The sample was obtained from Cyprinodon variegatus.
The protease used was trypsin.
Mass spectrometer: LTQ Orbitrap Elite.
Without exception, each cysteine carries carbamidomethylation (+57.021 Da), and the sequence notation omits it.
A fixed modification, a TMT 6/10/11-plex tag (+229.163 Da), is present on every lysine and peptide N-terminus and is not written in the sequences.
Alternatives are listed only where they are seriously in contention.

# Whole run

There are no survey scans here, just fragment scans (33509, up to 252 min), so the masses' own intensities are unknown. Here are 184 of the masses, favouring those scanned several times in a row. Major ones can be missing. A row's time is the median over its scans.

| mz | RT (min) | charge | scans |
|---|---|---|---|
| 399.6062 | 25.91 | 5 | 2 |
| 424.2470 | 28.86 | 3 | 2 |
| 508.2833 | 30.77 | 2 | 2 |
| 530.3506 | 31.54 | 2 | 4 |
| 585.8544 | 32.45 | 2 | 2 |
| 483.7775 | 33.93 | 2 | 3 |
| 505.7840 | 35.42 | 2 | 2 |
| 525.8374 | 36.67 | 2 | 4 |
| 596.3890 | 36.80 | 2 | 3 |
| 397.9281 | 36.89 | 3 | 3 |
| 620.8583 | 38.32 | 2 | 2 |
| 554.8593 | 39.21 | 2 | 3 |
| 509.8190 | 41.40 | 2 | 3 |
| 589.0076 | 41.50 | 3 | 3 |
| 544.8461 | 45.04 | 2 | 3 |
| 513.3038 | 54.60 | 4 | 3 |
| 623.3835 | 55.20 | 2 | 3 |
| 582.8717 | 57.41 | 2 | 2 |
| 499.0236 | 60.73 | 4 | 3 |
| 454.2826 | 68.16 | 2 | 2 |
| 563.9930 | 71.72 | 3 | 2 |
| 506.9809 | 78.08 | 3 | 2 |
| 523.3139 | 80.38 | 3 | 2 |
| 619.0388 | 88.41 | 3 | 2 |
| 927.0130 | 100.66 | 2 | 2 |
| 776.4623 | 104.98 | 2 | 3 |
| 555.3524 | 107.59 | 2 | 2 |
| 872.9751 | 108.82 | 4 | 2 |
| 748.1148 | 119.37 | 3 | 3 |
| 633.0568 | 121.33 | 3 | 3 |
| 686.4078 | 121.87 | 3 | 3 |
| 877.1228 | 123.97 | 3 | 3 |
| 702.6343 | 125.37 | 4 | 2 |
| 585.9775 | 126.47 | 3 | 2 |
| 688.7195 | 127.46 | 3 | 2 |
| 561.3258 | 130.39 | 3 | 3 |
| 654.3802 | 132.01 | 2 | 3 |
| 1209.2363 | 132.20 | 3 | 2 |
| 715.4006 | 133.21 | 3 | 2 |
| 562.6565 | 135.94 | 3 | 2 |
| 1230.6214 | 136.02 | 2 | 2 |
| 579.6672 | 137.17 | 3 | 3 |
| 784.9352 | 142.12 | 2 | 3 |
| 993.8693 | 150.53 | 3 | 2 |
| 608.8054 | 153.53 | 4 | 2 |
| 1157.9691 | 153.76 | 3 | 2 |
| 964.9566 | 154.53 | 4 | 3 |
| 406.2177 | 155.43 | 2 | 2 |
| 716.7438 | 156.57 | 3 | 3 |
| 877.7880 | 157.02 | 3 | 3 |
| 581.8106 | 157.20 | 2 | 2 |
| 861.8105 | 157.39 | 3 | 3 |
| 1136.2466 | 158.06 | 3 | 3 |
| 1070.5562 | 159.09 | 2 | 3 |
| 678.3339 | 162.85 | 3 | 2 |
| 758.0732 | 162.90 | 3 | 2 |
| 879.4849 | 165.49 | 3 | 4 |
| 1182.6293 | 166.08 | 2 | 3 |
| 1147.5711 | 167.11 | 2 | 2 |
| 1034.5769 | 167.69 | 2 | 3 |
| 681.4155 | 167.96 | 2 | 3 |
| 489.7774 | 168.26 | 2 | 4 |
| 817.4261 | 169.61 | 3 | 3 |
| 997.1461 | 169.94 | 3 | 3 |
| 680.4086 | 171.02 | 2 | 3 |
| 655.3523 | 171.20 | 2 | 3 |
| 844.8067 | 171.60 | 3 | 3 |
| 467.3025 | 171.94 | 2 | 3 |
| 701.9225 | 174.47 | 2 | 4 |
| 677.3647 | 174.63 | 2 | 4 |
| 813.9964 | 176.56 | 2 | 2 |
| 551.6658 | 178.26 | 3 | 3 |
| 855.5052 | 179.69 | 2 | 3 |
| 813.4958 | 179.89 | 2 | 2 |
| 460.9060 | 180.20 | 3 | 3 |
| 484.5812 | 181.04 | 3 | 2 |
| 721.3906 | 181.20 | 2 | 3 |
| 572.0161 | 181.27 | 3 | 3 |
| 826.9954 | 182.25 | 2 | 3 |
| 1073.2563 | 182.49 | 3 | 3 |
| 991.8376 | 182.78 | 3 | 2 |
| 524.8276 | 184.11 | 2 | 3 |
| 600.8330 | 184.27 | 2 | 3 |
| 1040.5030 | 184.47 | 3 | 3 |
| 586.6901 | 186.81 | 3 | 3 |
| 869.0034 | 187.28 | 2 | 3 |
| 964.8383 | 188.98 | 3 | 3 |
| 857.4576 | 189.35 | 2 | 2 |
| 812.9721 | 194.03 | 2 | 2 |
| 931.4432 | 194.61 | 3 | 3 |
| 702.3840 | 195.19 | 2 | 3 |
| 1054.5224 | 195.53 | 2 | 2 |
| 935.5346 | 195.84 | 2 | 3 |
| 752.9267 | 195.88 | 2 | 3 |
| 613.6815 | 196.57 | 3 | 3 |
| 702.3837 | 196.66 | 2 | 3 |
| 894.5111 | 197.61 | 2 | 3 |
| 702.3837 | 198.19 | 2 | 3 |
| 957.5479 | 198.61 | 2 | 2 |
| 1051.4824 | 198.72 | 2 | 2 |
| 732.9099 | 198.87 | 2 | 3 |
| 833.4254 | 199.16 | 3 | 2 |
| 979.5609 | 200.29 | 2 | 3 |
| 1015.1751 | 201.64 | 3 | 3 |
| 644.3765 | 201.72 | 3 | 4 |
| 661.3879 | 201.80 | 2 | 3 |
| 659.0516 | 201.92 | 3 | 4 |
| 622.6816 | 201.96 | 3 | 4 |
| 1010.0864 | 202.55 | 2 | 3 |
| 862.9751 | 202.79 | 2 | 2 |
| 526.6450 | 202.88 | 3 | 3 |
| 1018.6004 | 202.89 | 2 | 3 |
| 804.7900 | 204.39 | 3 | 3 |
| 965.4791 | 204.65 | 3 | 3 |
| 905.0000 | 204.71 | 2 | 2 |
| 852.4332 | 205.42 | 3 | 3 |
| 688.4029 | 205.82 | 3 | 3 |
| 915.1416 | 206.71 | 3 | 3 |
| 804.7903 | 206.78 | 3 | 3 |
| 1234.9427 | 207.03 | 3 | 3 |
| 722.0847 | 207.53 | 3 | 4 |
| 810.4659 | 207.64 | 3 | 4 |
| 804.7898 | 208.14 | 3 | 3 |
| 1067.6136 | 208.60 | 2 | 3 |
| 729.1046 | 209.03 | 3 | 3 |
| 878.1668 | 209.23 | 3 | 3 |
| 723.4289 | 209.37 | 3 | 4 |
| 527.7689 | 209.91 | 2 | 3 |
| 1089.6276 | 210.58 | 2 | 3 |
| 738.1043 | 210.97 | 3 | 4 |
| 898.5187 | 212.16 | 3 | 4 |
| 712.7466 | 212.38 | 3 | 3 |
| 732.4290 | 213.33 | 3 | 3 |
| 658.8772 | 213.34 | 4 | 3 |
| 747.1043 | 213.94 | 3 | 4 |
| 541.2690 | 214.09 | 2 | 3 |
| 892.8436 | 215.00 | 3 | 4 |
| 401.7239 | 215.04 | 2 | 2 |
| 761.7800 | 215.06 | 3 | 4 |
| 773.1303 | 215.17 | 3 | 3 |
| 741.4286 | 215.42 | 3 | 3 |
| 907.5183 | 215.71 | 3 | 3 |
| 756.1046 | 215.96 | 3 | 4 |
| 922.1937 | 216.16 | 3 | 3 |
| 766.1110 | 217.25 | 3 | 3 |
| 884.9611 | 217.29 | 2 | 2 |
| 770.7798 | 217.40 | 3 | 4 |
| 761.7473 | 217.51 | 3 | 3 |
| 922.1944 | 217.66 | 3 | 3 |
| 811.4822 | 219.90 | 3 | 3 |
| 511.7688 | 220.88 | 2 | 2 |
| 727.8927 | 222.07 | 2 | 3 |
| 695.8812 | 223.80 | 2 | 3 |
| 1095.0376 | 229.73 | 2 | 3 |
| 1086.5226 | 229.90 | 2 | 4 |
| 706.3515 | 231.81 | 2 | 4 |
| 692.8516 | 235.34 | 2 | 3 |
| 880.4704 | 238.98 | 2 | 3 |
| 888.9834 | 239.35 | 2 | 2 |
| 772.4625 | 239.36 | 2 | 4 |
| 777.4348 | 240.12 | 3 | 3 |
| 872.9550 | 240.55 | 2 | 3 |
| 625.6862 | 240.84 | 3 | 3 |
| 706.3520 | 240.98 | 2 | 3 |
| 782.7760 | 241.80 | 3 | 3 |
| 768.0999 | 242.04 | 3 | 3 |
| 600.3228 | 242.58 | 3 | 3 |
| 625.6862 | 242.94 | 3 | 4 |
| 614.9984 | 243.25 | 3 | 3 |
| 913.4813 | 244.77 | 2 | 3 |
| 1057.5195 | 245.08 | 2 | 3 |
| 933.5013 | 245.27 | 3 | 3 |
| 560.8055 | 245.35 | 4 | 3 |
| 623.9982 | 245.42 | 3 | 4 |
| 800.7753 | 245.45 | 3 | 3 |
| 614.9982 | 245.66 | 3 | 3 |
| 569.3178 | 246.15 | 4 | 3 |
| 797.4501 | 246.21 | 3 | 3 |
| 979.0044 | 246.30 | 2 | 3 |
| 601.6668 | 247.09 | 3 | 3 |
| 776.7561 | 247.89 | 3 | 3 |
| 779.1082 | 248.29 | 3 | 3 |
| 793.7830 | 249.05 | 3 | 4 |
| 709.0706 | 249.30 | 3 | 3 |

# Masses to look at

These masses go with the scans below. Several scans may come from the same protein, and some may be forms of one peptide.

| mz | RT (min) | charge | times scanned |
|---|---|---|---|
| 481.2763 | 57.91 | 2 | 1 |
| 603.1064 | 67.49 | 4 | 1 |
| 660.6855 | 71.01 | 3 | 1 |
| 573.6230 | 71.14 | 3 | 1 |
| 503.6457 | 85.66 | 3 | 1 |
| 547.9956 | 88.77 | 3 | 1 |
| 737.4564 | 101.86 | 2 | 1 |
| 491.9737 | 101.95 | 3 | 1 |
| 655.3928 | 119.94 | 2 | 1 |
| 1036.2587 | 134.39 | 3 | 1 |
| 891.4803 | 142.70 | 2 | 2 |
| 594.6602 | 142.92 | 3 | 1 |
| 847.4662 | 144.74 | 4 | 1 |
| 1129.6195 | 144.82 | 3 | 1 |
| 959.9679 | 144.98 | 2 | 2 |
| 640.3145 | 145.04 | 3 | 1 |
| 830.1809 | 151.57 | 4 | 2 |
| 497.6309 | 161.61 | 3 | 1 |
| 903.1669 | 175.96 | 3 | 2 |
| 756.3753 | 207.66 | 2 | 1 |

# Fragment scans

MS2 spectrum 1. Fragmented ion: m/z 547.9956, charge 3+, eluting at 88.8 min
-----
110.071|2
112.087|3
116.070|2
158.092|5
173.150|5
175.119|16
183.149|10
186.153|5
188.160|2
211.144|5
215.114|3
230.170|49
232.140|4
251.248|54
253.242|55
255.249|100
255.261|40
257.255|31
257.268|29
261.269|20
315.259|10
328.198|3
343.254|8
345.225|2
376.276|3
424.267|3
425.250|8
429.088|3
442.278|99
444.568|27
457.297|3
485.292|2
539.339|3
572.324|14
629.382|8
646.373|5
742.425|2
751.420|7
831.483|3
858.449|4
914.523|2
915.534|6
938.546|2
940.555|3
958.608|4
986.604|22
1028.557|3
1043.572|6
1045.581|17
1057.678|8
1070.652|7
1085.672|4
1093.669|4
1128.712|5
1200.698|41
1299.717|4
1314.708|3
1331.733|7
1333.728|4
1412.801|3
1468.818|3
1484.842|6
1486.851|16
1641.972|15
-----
Interpreted peaks: Imm-R-NH3 at 112.087; y1-NH3 at 158.092; y1 at 175.119; y2-NH3 at 215.114; whole tag at 230.170; y2 at 232.140; a1 at 315.259; y3-NH3 at 328.198; b1 at 343.254; y3 at 345.225; y4-H2O at 424.267; y4-NH3 at 425.250; y4 at 442.278; b2 at 457.297; b5-NH3^2 at 485.292; b3 at 572.324; internal DGKV at 629.382; a5 at 958.608; b5 at 986.604; a6 at 1057.678; y8 at 1070.652; b6 at 1085.672; b7 at 1200.698; y10 at 1299.717; precursor at 1641.972
Candidate peptides:
1) LNDGKVDPLGR	confident
Protein: Regucalcin (A0A3Q2DD71)

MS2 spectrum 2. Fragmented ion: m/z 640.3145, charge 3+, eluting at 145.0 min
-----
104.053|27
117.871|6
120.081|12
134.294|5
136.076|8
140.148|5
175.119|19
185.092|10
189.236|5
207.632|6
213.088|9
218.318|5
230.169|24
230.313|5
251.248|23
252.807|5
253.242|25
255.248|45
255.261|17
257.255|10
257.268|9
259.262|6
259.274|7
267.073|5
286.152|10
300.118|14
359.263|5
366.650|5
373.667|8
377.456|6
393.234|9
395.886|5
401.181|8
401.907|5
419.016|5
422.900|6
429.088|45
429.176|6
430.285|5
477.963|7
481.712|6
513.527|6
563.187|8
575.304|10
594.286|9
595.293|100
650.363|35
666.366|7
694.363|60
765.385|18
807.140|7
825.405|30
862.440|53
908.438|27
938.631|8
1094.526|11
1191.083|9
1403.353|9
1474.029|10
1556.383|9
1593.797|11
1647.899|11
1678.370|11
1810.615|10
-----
Interpreted peaks: Imm-M at 104.053; Imm-F at 120.081; Imm-Y at 136.076; y1 at 175.119; internal PD-CO at 185.092; internal PD at 213.088; whole tag at 230.169; y2-NH3 at 286.152; internal PDS at 300.118; b1 at 393.234; b3 at 595.293; y5 at 650.363; a4 at 666.366; b4 at 694.363; y6 at 765.385; b5 at 825.405; y7 at 862.440; b6-H2O at 908.438; y9 at 1094.526
Candidate peptides:
1) YSDVMTMPDSFIQR	confident
Protein: Pyruvate kinase (A0A3Q2CNI3)

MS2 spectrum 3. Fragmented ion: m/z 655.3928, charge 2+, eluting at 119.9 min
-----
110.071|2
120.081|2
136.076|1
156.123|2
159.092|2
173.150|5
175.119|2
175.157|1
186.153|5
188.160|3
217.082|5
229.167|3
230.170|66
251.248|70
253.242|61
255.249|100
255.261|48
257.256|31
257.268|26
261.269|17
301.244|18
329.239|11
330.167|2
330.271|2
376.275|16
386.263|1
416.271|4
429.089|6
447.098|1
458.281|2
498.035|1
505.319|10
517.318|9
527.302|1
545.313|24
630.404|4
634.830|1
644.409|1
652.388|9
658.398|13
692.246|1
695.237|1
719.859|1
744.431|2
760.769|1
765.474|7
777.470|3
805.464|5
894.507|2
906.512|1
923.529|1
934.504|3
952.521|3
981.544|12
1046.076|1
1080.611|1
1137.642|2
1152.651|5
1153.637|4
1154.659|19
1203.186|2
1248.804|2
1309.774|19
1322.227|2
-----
Interpreted peaks: Imm-F at 120.081; whole tag at 230.170; a1 at 301.244; b1 at 329.239; internal SEL at 330.167; y1 at 376.275; b2 at 416.271; y2 at 505.319; a3 at 517.318; b3-H2O at 527.302; b3 at 545.313; a4 at 630.404; y3 at 652.388; b4 at 658.398; y4 at 765.474; a5 at 777.470; b5 at 805.464; y5 at 894.507; a6 at 906.512; b6 at 934.504; y6 at 981.544; precursor at 1309.774
Candidate peptides:
1) VSELFEK	confident
Protein: Sorting nexin 6 (A0A3Q2FMF5)

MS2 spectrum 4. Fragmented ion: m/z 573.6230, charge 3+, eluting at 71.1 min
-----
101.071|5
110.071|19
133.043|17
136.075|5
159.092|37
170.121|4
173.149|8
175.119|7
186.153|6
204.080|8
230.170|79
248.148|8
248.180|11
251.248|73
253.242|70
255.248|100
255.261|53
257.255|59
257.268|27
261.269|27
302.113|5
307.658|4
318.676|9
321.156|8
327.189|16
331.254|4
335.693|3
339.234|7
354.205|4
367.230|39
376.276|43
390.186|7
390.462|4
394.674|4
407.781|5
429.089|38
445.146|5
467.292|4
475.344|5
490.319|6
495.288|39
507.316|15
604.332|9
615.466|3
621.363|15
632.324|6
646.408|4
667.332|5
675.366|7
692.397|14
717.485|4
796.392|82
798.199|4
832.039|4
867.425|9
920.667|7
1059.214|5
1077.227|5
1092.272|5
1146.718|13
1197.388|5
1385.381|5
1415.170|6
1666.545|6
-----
Interpreted peaks: Imm-Q at 101.071; Imm-H at 110.071; Imm-C(cam) at 133.043; Imm-W at 159.092; whole tag at 230.170; b2^2 at 248.148; a1 at 339.234; b1 at 367.230; y1 at 376.276; b4-NH3^2 at 390.186; a2 at 467.292; b2 at 495.288; y2 at 507.316; y3-NH3 at 604.332; y3 at 621.363; y4-NH3 at 675.366; y4 at 692.397; b4 at 796.392; b5 at 867.425
Candidate peptides:
1) HQWDACANMK	confident
Protein: Lysophospholipid acyltransferase 5 (A0A3Q2DJU2)

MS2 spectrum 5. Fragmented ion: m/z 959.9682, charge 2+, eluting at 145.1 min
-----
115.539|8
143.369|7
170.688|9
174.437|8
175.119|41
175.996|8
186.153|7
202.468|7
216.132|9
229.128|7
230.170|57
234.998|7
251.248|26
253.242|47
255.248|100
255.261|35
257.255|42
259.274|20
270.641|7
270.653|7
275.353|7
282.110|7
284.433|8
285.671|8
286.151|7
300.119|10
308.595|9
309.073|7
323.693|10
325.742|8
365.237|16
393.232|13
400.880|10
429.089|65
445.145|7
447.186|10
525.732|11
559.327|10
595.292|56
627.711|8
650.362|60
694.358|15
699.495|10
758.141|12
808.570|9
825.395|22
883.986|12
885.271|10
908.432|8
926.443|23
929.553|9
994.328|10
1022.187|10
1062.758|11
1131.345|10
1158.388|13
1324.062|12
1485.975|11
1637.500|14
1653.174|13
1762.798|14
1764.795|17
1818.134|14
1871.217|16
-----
The same neutral mass as scan 2, at another charge and at about the same time. Recurring here: that scan's b1, b3, b4, b5, y1 and y5.
Interpreted peaks: y1 at 175.119; whole tag at 230.170; internal PDS-H2O at 282.110; y2-NH3 at 286.151; internal PDS at 300.119; a1 at 365.237; b1 at 393.232; internal DVMT at 447.186; b3 at 595.292; y5 at 650.362; b4 at 694.358; b5 at 825.395; b6-H2O at 908.432; b6 at 926.443
Candidate peptides:
1) YSDVMTMPDSFIQR	confident
Protein: Pyruvate kinase (A0A3Q2CNI3)

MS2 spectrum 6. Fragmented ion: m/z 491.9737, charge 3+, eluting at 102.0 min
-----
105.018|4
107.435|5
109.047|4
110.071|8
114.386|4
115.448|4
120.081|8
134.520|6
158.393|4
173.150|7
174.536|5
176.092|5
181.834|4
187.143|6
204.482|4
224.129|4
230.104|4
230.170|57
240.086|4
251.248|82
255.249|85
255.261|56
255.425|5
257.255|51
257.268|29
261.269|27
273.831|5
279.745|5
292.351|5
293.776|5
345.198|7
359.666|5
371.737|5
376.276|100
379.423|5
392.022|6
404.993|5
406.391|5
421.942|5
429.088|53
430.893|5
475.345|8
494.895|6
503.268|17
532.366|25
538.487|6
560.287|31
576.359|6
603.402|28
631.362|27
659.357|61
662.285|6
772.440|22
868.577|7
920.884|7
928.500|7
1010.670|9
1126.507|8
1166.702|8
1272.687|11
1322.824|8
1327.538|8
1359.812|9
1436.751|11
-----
Interpreted peaks: whole tag at 230.170; y1 at 376.276; y2 at 475.345; b3 at 503.268; y3 at 532.366; b4 at 560.287; y4 at 603.402; a5 at 631.362; b5 at 659.357; b6 at 772.440
Candidate peptides:
1) SADGVLVAGVK	confident
Protein: Sorting nexin 6 (A0A3Q2FMF5)

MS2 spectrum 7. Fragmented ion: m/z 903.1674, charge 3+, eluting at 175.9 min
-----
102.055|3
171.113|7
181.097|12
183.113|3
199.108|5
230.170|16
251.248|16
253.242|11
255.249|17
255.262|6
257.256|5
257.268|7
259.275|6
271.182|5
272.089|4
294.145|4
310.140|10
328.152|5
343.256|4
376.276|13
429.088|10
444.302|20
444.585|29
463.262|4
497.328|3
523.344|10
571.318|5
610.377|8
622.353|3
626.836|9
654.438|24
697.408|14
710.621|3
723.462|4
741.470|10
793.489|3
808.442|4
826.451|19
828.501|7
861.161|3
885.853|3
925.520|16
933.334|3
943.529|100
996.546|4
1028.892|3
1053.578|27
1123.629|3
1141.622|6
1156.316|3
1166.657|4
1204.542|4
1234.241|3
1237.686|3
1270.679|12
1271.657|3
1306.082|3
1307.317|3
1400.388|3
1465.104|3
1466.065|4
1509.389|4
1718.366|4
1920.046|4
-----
Interpreted peaks: Imm-E at 102.055; internal IG at 171.113; internal TP-H2O at 181.097; internal TP at 199.108; whole tag at 230.170; internal PTE-H2O at 310.140; internal PTE at 328.152; b1 at 343.256; y1 at 376.276; b2 at 444.302; y6^2 at 463.262; y2 at 523.344; y3 at 610.377; b4 at 654.438; y4 at 697.408; b5-H2O at 723.462; b5 at 741.470; y5-H2O at 808.442; y5 at 826.451; b6 at 828.501; y6 at 925.520; b7 at 943.529; y7 at 996.546; y8 at 1053.578; b9-H2O at 1123.629; b9 at 1141.622; y9 at 1166.657; y10 at 1237.686; b10 at 1270.679
Candidate peptides:
1) LTPLSSDPTEVTAIGAVESSFK	confident
Protein: Pyruvate kinase (A0A3Q2CNI3)

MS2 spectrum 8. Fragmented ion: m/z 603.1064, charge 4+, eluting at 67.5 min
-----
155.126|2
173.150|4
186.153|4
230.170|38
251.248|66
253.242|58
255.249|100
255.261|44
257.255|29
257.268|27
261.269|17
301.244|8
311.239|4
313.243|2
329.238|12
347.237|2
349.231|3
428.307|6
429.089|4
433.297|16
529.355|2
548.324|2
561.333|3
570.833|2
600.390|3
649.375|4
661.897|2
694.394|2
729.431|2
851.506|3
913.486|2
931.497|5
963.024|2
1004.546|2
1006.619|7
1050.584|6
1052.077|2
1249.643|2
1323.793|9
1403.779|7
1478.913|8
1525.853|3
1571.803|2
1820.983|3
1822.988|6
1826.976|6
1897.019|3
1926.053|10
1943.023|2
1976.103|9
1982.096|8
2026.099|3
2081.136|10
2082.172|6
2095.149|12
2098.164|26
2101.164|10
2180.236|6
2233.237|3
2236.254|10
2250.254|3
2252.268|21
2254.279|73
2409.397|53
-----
Interpreted peaks: whole tag at 230.170; a1 at 301.244; b1 at 329.238; b2 at 428.307; y2 at 433.297; b3 at 529.355; y3 at 548.324; y6^2 at 561.333; b4 at 600.390; y4 at 649.375; y13^3 at 694.394; b5 at 729.431; b7-H2O at 913.486; b7 at 931.497; y5 at 1006.619; b9 at 1403.779; y7 at 1478.913; y12 at 1982.096; precursor at 2409.397
Candidate peptides:
1) VVTAESDKDKTDGK	probable
Protein: Pyruvate kinase (A0A3Q2CNI3)

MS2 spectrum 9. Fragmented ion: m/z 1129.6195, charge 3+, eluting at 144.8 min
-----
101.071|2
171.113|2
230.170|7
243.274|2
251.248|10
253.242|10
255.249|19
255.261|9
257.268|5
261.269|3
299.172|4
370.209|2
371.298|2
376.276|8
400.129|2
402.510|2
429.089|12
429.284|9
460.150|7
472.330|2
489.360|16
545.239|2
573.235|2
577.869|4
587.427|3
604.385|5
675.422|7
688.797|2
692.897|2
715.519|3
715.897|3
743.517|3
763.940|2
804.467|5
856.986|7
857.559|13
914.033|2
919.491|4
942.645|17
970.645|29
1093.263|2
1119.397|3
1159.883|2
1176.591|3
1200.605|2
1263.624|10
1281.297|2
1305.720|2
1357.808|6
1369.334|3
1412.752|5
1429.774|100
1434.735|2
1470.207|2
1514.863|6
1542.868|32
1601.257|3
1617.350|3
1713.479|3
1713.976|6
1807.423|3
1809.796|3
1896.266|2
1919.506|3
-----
Interpreted peaks: Imm-Q at 101.071; internal IG at 171.113; whole tag at 230.170; internal GLQ at 299.172; internal GLQA at 370.209; y1 at 376.276; b4^2 at 429.284; internal PSCD at 460.150; y2-NH3 at 472.330; y2 at 489.360; internal PSCDL at 573.235; b7^2 at 577.869; b1 at 587.427; y3 at 604.385; y4 at 675.422; a3 at 715.519; b3 at 743.517; y5 at 804.467; b12^2 at 856.986; b4 at 857.559; y6 at 919.491; a5 at 942.645; b5 at 970.645; y8 at 1176.591; y9 at 1263.624; b9-NH3 at 1412.752; b9 at 1429.774; b10 at 1542.868
Candidate peptides:
1) KGVNLPSCDLIGLQAVSEQDEADLK	confident
Protein: Pyruvate kinase (A0A3Q2CNI3)

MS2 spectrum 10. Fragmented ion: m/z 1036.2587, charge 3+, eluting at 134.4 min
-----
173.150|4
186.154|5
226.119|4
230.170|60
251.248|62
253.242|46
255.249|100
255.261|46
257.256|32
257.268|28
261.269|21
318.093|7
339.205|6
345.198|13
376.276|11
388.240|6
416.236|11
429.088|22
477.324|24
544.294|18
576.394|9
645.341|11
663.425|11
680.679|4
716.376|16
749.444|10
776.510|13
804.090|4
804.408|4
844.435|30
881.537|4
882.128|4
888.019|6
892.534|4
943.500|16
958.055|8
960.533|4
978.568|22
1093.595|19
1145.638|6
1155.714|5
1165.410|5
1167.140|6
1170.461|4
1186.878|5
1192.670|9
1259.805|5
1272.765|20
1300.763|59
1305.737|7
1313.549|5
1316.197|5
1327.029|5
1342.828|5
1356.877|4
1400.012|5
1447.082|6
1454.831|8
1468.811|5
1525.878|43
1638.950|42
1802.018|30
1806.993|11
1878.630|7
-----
Interpreted peaks: internal PGA at 226.119; whole tag at 230.170; internal N(+0.98)SD at 318.093; internal PGAL at 339.205; b1 at 345.198; y1 at 376.276; a2 at 388.240; b2 at 416.236; y2 at 477.324; b3 at 544.294; y3 at 576.394; b4 at 645.341; y4 at 663.425; b5 at 716.376; y5 at 776.510; b6 at 844.435; b7 at 943.500; b14^2 at 958.055; y7 at 978.568; y8 at 1093.595; y9 at 1192.670; a8 at 1272.765; b8 at 1300.763; y10 at 1305.737; b10 at 1454.831; y11 at 1468.811; b11 at 1525.878; b12 at 1638.950; b13 at 1802.018; y15 at 1806.993
Candidate peptides:
1) DAQTAQVKPGALYLVN(+0.98)SDLSVTK	confident
Protein: Regucalcin (A0A3Q2DD71)

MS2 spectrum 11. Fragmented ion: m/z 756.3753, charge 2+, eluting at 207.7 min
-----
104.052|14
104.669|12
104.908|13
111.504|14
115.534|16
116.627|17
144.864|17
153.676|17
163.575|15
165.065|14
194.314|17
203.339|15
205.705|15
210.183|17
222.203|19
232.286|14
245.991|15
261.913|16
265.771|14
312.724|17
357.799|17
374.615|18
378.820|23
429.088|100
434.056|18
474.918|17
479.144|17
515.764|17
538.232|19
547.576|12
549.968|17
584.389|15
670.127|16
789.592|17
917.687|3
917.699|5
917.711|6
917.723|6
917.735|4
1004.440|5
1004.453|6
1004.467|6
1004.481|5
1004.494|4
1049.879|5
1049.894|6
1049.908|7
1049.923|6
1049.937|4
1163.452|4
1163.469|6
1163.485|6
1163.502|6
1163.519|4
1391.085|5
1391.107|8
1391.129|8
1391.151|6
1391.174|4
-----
Interpreted peaks: no ion series assigned
Candidate peptides: unknown

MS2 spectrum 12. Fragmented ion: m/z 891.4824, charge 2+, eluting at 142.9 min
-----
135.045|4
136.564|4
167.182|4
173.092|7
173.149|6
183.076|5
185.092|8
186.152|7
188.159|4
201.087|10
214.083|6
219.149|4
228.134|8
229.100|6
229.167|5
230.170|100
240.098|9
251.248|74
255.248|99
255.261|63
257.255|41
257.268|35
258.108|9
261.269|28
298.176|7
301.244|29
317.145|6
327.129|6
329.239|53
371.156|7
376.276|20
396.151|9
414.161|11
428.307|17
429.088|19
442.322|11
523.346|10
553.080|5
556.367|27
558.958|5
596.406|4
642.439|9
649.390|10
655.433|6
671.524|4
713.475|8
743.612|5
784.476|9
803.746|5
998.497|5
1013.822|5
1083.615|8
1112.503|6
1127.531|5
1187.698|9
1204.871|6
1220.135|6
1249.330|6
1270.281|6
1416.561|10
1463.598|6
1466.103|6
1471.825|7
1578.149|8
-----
Interpreted peaks: whole tag at 230.170; a1 at 301.244; b1 at 329.239; y1 at 376.276; b2 at 428.307; y2 at 523.346; b3 at 556.367; b4 at 655.433; b5 at 784.476; y5 at 998.497; y6 at 1127.531
Candidate peptides:
1) VVQVEECWFK	probable
Protein: Agmatinase (putative) (A0A3Q2D0F0)

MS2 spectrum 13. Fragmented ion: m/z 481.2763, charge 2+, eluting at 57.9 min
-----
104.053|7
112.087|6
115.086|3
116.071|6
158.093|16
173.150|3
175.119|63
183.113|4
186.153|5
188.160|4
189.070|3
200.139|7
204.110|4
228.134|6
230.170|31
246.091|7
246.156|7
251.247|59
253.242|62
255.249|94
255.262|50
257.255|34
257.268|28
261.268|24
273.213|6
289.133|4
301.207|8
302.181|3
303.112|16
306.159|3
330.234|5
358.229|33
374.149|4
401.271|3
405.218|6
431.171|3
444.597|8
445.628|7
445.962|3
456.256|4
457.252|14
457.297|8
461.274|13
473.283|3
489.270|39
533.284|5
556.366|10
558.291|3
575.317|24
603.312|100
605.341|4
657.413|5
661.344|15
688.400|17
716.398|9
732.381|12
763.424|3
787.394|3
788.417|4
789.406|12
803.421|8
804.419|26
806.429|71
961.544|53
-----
Interpreted peaks: Imm-M at 104.053; Imm-R-NH3 at 112.087; y1-NH3 at 158.093; y1 at 175.119; whole tag at 230.170; y2 at 246.156; a1 at 273.213; b1 at 301.207; internal GMN at 303.112; a2 at 330.234; b2 at 358.229; y4-NH3 at 456.256; a3 at 461.274; y4 at 473.283; b3 at 489.270; a4 at 575.317; b4 at 603.312; y6 at 661.344; a5 at 688.400; b5 at 716.398; precursor at 961.544
Candidate peptides:
1) AGMNIAR	confident
Protein: Pyruvate kinase (A0A3Q2CNI3)

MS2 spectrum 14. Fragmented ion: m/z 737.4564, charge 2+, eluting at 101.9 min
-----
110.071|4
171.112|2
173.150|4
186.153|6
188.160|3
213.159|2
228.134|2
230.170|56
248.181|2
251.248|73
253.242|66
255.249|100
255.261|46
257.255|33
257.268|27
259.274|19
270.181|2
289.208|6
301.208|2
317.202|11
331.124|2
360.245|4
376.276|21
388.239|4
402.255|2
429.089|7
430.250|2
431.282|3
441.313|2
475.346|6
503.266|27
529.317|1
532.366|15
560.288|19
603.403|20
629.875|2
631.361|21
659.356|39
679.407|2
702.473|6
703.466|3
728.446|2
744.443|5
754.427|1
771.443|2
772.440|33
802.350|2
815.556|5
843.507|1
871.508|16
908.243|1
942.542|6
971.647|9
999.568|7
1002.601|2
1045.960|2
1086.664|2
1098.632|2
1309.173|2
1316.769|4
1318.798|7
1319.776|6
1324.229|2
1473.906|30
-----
Same neutral mass as scan 6, at another charge and at about the same time. The peaks in common include scan 6's b3, b4, b5, b6, y1, y2, y3 and y4.
Interpreted peaks: internal VAG at 228.134; whole tag at 230.170; internal GVL at 270.181; a1 at 289.208; b1 at 317.202; a2 at 360.245; y1 at 376.276; b2 at 388.239; y2 at 475.346; b3 at 503.266; y3 at 532.366; b4 at 560.288; y4 at 603.403; a5 at 631.361; b5 at 659.356; y5 at 702.473; precursor-H2O^2 at 728.446; a6 at 744.443; b6-H2O at 754.427; b6 at 772.440; y6 at 815.556; b7 at 871.508; b8 at 942.542; y8 at 971.647; b9 at 999.568; y9 at 1086.664; b10 at 1098.632; precursor at 1473.906
Candidate peptides:
1) SADGVLVAGVK	confident
Protein: Sorting nexin 6 (A0A3Q2FMF5)

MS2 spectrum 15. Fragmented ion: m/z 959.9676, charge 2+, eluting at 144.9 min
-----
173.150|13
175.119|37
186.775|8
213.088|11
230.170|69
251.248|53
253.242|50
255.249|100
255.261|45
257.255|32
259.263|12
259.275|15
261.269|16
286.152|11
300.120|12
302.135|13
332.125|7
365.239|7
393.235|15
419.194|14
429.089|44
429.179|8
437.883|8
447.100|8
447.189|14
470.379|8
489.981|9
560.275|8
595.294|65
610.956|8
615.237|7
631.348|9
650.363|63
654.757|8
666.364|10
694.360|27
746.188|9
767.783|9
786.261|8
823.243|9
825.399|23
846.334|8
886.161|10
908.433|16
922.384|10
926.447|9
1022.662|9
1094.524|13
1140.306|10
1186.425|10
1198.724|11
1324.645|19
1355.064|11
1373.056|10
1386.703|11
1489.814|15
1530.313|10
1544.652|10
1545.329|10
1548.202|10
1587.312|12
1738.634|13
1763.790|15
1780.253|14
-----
The same neutral mass as scan 2, at another charge and at about the same time. Shared peaks include that scan's b1, b3, b4, b5, y1, y5 and y9.
Interpreted peaks: y1 at 175.119; whole tag at 230.170; y2-NH3 at 286.152; internal PDS at 300.120; internal SDV at 302.135; a1 at 365.239; b1 at 393.235; internal DVMT at 447.189; internal PDSFI at 560.275; b3 at 595.294; y5 at 650.363; a4 at 666.364; b4 at 694.360; b5 at 825.399; b6-H2O at 908.433; b6 at 926.447; y9 at 1094.524; y11 at 1324.645
Candidate peptides:
1) YSDVMTMPDSFIQR	confident
Protein: Pyruvate kinase (A0A3Q2CNI3)

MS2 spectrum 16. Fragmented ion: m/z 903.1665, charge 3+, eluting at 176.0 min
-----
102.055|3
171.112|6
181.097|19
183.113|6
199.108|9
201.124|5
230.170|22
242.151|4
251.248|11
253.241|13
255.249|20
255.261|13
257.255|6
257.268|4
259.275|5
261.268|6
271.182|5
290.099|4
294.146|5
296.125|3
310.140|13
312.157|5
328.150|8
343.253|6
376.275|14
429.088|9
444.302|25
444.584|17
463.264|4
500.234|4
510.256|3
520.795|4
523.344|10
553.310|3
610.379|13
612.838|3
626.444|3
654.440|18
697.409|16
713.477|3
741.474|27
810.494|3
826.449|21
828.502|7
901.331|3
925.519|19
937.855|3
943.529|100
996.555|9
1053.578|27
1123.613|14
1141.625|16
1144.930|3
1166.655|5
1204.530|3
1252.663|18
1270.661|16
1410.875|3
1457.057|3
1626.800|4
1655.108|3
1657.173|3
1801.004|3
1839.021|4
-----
The same precursor as scan 7 and at about the same time. Shared peaks include scan 7's y3, y4, y5, y6, y6^2, y7, y8 and y9.
Interpreted peaks: Imm-E at 102.055; internal IG at 171.112; internal TP-H2O at 181.097; internal LS-H2O at 183.113; internal TP at 199.108; internal LS at 201.124; whole tag at 230.170; internal AIG at 242.151; internal SSD at 290.099; internal PTE-H2O at 310.140; internal PTE at 328.150; b1 at 343.253; y1 at 376.275; b2 at 444.302; y6^2 at 463.264; internal PLSSD at 500.234; y2 at 523.344; y3 at 610.379; a4 at 626.444; b4 at 654.440; y4 at 697.409; a5 at 713.477; b5 at 741.474; b6-H2O at 810.494; y5 at 826.449; b6 at 828.502; y6 at 925.519; b7 at 943.529; y7 at 996.555; y8 at 1053.578; b9-H2O at 1123.613; b9 at 1141.625; y9 at 1166.655; b10-H2O at 1252.663; b10 at 1270.661
Candidate peptides:
1) LTPLSSDPTEVTAIGAVESSFK	confident
Protein: Pyruvate kinase (A0A3Q2CNI3)

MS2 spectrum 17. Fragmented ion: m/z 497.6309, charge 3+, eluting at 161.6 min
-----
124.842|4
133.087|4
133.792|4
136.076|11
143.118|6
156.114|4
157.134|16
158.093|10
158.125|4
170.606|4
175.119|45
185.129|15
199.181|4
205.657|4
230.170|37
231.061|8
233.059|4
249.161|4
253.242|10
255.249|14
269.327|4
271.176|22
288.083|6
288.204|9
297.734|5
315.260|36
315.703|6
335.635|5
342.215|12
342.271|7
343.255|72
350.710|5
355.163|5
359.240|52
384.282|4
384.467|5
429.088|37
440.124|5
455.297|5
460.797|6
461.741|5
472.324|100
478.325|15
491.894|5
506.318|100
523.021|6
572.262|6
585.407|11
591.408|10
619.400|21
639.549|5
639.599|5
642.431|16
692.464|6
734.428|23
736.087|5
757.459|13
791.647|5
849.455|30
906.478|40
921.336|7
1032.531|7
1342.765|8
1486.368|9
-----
Interpreted peaks: Imm-Y at 136.076; internal LA-CO at 157.134; y1-NH3 at 158.093; y1 at 175.119; internal LA at 185.129; whole tag at 230.170; internal DD at 231.061; y2-NH3 at 271.176; internal DDG at 288.083; y2 at 288.204; a1 at 315.260; y3-NH3 at 342.215; b1 at 343.255; y3 at 359.240; y4-NH3 at 455.297; y4 at 472.324; a2 at 478.325; b2 at 506.318; y5 at 585.407; a3 at 591.408; b3 at 619.400; y6 at 642.431; b4 at 734.428; y7 at 757.459; b5 at 849.455; b6 at 906.478
Candidate peptides:
1) IYIDDGLLALR	confident
Protein: Pyruvate kinase (A0A3Q2CNI3)

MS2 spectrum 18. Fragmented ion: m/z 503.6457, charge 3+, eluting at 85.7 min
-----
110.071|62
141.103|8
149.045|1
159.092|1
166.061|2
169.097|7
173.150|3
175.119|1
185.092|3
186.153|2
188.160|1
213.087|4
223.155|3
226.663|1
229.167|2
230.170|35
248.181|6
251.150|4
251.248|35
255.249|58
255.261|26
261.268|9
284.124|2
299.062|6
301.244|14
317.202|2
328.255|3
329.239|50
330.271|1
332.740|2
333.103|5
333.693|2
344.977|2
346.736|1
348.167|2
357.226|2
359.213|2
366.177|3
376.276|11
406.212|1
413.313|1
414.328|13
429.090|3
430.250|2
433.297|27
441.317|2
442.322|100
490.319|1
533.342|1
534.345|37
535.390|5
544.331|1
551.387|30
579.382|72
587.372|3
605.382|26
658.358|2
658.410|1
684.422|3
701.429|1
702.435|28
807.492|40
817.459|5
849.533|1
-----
Interpreted peaks: Imm-H at 110.071; internal PA-CO at 141.103; internal PA at 169.097; internal DP-CO at 185.092; internal DP at 213.087; internal IH-CO at 223.155; whole tag at 230.170; internal IH at 251.150; internal DPA at 284.124; a1 at 301.244; b1 at 329.239; b4^2 at 346.736; internal HID at 366.177; y1 at 376.276; a2 at 414.328; y2 at 433.297; b2 at 442.322; y3 at 534.345; a3 at 551.387; b3 at 579.382; y4-H2O at 587.372; y4 at 605.382; y5-H2O at 684.422; y5 at 702.435; b5 at 807.492; y6 at 817.459
Candidate peptides:
1) VIHIDPATGK	confident
Protein: Regucalcin (A0A3Q2DD71)

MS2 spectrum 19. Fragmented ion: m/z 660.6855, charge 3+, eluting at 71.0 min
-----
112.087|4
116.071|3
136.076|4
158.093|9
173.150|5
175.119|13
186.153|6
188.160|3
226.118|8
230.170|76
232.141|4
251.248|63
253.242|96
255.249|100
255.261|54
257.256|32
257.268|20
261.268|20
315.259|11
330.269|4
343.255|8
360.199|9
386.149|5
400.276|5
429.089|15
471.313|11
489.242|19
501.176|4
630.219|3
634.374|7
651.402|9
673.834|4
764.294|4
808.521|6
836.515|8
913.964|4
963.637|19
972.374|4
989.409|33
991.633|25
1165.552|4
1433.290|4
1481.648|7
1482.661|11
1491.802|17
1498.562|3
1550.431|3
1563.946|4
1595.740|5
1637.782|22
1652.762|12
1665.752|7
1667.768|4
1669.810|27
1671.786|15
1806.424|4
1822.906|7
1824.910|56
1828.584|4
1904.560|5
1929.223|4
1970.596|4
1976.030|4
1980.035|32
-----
Interpreted peaks: Imm-R-NH3 at 112.087; Imm-Y at 136.076; y1-NH3 at 158.093; y1 at 175.119; whole tag at 230.170; y2 at 232.141; a1 at 315.259; b1 at 343.255; y3 at 360.199; internal PQC at 386.149; b2 at 400.276; b3 at 471.313; y4 at 489.242; internal PQCD at 501.176; internal PQCDE at 630.219; b4 at 634.374; y9^2 at 673.834; y6 at 764.294; a5 at 963.637; y8-NH3 at 972.374; y8 at 989.409; b5 at 991.633; b9 at 1491.802; y12 at 1637.782; precursor at 1980.035
Candidate peptides:
1) IGAYKPQCDEQGR	confident
Protein: CD74 molecule, major histocompatibility complex, class II invariant chain b (A0A3Q2E0U0)

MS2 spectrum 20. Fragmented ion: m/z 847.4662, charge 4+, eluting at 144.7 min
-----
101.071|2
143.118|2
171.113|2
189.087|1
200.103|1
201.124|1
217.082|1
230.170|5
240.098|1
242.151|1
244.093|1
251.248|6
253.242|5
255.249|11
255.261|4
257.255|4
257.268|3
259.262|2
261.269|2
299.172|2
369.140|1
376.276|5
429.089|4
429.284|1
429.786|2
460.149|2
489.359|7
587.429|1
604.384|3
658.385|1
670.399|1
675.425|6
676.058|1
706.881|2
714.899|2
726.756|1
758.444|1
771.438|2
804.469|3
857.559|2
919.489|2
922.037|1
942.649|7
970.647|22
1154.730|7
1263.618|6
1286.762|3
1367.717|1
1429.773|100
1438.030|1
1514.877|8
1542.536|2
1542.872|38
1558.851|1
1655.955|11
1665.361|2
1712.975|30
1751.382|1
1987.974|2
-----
Same neutral mass as scan 9, in a different charge state and at about the same time. Recurring here: that scan's b10, y1, y2, y3, y4, y5, y6 and y9.
Interpreted peaks: Imm-Q at 101.071; internal IG-CO at 143.118; internal IG at 171.113; internal SE-CO at 189.087; internal QA at 200.103; internal SE at 217.082; whole tag at 230.170; internal LQ at 242.151; internal QD at 244.093; internal GLQ at 299.172; y1 at 376.276; b4^2 at 429.284; internal PSCD at 460.149; y2 at 489.359; b1 at 587.429; y3 at 604.384; y4 at 675.425; b9-NH3^2 at 706.881; y5 at 804.469; b4 at 857.559; y6 at 919.489; a5 at 942.649; b5 at 970.647; b7 at 1154.730; y9 at 1263.618; b9 at 1429.773; a10 at 1514.877; b10 at 1542.872; b11 at 1655.955; b12 at 1712.975
Candidate peptides:
1) KGVNLPSCDLIGLQAVSEQDEADLK	confident
Protein: Pyruvate kinase (A0A3Q2CNI3)

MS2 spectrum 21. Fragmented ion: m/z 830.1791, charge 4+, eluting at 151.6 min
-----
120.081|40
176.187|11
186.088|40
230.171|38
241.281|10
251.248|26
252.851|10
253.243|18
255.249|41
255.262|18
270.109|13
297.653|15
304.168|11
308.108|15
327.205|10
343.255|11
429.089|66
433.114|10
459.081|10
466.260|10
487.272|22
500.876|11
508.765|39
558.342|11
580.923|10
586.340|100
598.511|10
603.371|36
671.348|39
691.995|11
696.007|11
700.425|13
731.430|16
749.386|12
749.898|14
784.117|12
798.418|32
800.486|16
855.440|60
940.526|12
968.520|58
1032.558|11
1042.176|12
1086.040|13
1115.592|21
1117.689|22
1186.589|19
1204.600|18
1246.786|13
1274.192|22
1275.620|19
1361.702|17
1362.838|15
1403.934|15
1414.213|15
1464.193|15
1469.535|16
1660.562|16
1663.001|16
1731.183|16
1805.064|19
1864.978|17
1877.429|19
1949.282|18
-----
Interpreted peaks: Imm-F at 120.081; whole tag at 230.171; b1 at 343.255; y10^2 at 508.765; b3 at 603.371; y13^2 at 671.348; b4 at 731.430; y15^2 at 749.386; b7 at 1032.558; b9-H2O at 1186.589; b9 at 1204.600
Candidate peptides:
1) LPYQETADGLDAAFVGVPIDTGTSNRPGAR	probable
Protein: Agmatinase (putative) (A0A3Q2D0F0)

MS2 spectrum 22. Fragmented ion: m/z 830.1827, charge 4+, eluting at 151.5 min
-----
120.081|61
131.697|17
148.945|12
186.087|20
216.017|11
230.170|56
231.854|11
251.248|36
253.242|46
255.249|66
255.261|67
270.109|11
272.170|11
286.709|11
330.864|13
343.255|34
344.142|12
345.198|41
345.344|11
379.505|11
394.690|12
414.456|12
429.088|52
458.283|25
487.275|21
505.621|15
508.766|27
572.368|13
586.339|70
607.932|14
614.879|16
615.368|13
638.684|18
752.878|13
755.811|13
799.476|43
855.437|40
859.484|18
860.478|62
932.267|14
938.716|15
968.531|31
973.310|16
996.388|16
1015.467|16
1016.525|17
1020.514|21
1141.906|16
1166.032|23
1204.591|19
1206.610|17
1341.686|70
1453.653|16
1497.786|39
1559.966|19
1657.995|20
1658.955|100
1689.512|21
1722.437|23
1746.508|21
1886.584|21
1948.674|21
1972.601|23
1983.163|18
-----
Same precursor as scan 21 and at about the same time. The peaks in common include scan 21's b1, b9 and y10^2.
Interpreted peaks: Imm-F at 120.081; whole tag at 230.170; b1 at 343.255; y10^2 at 508.766; b5 at 860.478; y10 at 1016.525; b9 at 1204.591; y13 at 1341.686; y15 at 1497.786
Candidate peptides:
1) LPYQETADGLDAAFVGVPIDTGTSNRPGAR	possible
Protein: Agmatinase (putative) (A0A3Q2D0F0), if the peptide is right

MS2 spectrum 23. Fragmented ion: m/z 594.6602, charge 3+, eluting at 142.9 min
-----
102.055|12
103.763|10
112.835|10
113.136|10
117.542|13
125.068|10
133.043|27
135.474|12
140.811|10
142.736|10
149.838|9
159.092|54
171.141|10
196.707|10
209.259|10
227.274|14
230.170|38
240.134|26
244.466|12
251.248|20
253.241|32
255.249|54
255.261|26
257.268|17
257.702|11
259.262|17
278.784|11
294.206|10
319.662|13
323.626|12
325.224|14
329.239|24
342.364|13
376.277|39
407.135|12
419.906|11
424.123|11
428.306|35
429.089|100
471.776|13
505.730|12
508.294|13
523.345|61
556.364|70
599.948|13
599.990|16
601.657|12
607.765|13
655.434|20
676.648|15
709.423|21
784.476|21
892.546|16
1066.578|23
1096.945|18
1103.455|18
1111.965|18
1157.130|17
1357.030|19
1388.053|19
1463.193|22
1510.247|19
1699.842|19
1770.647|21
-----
Same neutral mass as scan 12, at another charge and at about the same time. The peaks in common include that scan's b1, b2, b3, b4, b5, y1 and y2.
Interpreted peaks: Imm-E at 102.055; Imm-C(cam) at 133.043; Imm-W at 159.092; whole tag at 230.170; b1 at 329.239; y1 at 376.277; b2 at 428.306; y2 at 523.345; b3 at 556.364; b4 at 655.434; y3 at 709.423; b5 at 784.476
Candidate peptides:
1) VVQVEECWFK	confident
Protein: Agmatinase (putative) (A0A3Q2D0F0)

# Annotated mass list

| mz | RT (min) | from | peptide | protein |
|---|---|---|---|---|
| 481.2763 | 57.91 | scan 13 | AGMNIAR | Pyruvate kinase (A0A3Q2CNI3) |
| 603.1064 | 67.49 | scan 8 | VVTAESDKDKTDGK | Pyruvate kinase (A0A3Q2CNI3) |
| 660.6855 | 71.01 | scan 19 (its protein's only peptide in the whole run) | IGAYKPQCDEQGR | CD74 molecule, major histocompatibility complex, class II invariant chain b (A0A3Q2E0U0) (rests on one peptide) |
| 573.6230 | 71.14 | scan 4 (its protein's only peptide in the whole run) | HQWDACANMK | Lysophospholipid acyltransferase 5 (A0A3Q2DJU2) (rests on one peptide) |
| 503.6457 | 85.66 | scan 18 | VIHIDPATGK | Regucalcin (A0A3Q2DD71) |
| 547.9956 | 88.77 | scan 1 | LNDGKVDPLGR | Regucalcin (A0A3Q2DD71) |
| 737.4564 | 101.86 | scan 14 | SADGVLVAGVK | Sorting nexin 6 (A0A3Q2FMF5) |
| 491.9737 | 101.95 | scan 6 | SADGVLVAGVK | Sorting nexin 6 (A0A3Q2FMF5) |
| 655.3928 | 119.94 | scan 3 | VSELFEK | Sorting nexin 6 (A0A3Q2FMF5) |
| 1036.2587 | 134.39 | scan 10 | DAQTAQVKPGALYLVN(+0.98)SDLSVTK | Regucalcin (A0A3Q2DD71) |
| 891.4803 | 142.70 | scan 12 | VVQVEECWFK | Agmatinase (putative) (A0A3Q2D0F0) |
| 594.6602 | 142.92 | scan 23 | VVQVEECWFK | Agmatinase (putative) (A0A3Q2D0F0) |
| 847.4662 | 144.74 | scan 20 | KGVNLPSCDLIGLQAVSEQDEADLK | Pyruvate kinase (A0A3Q2CNI3) |
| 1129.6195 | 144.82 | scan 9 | KGVNLPSCDLIGLQAVSEQDEADLK | Pyruvate kinase (A0A3Q2CNI3) |
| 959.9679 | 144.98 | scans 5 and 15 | YSDVMTMPDSFIQR | Pyruvate kinase (A0A3Q2CNI3) |
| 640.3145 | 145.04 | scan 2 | YSDVMTMPDSFIQR | Pyruvate kinase (A0A3Q2CNI3) |
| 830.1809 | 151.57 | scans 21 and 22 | LPYQETADGLDAAFVGVPIDTGTSNRPGAR | Agmatinase (putative) (A0A3Q2D0F0) |
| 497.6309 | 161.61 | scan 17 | IYIDDGLLALR | Pyruvate kinase (A0A3Q2CNI3) |
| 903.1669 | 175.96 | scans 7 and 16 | LTPLSSDPTEVTAIGAVESSFK | Pyruvate kinase (A0A3Q2CNI3) |
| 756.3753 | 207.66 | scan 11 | not assigned | - |

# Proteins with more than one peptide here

- Scans 1, 10 and 18: 3 peptides of Regucalcin (A0A3Q2DD71). These scans cover residues 103-113, 122-144 and 223-232 of its 298 residues.
- Scans 2, 5, 7, 8, 9, 13, 15, 16, 17 and 20: 6 peptides of Pyruvate kinase (A0A3Q2CNI3). These scans cover residues 14-27, 79-85, 154-167, 186-196, 219-243 and 414-435 of its 544 residues.
- Scans 3, 6 and 14: 2 peptides of Sorting nexin 6 (A0A3Q2FMF5). These scans cover residues 167-177 and 243-249 of its 379 residues.
- Scans 12, 21 and 23: 2 peptides of Agmatinase (putative) (A0A3Q2D0F0). These scans cover residues 69-98 and 251-260 of its 359 residues. Scan 22 may belong here too.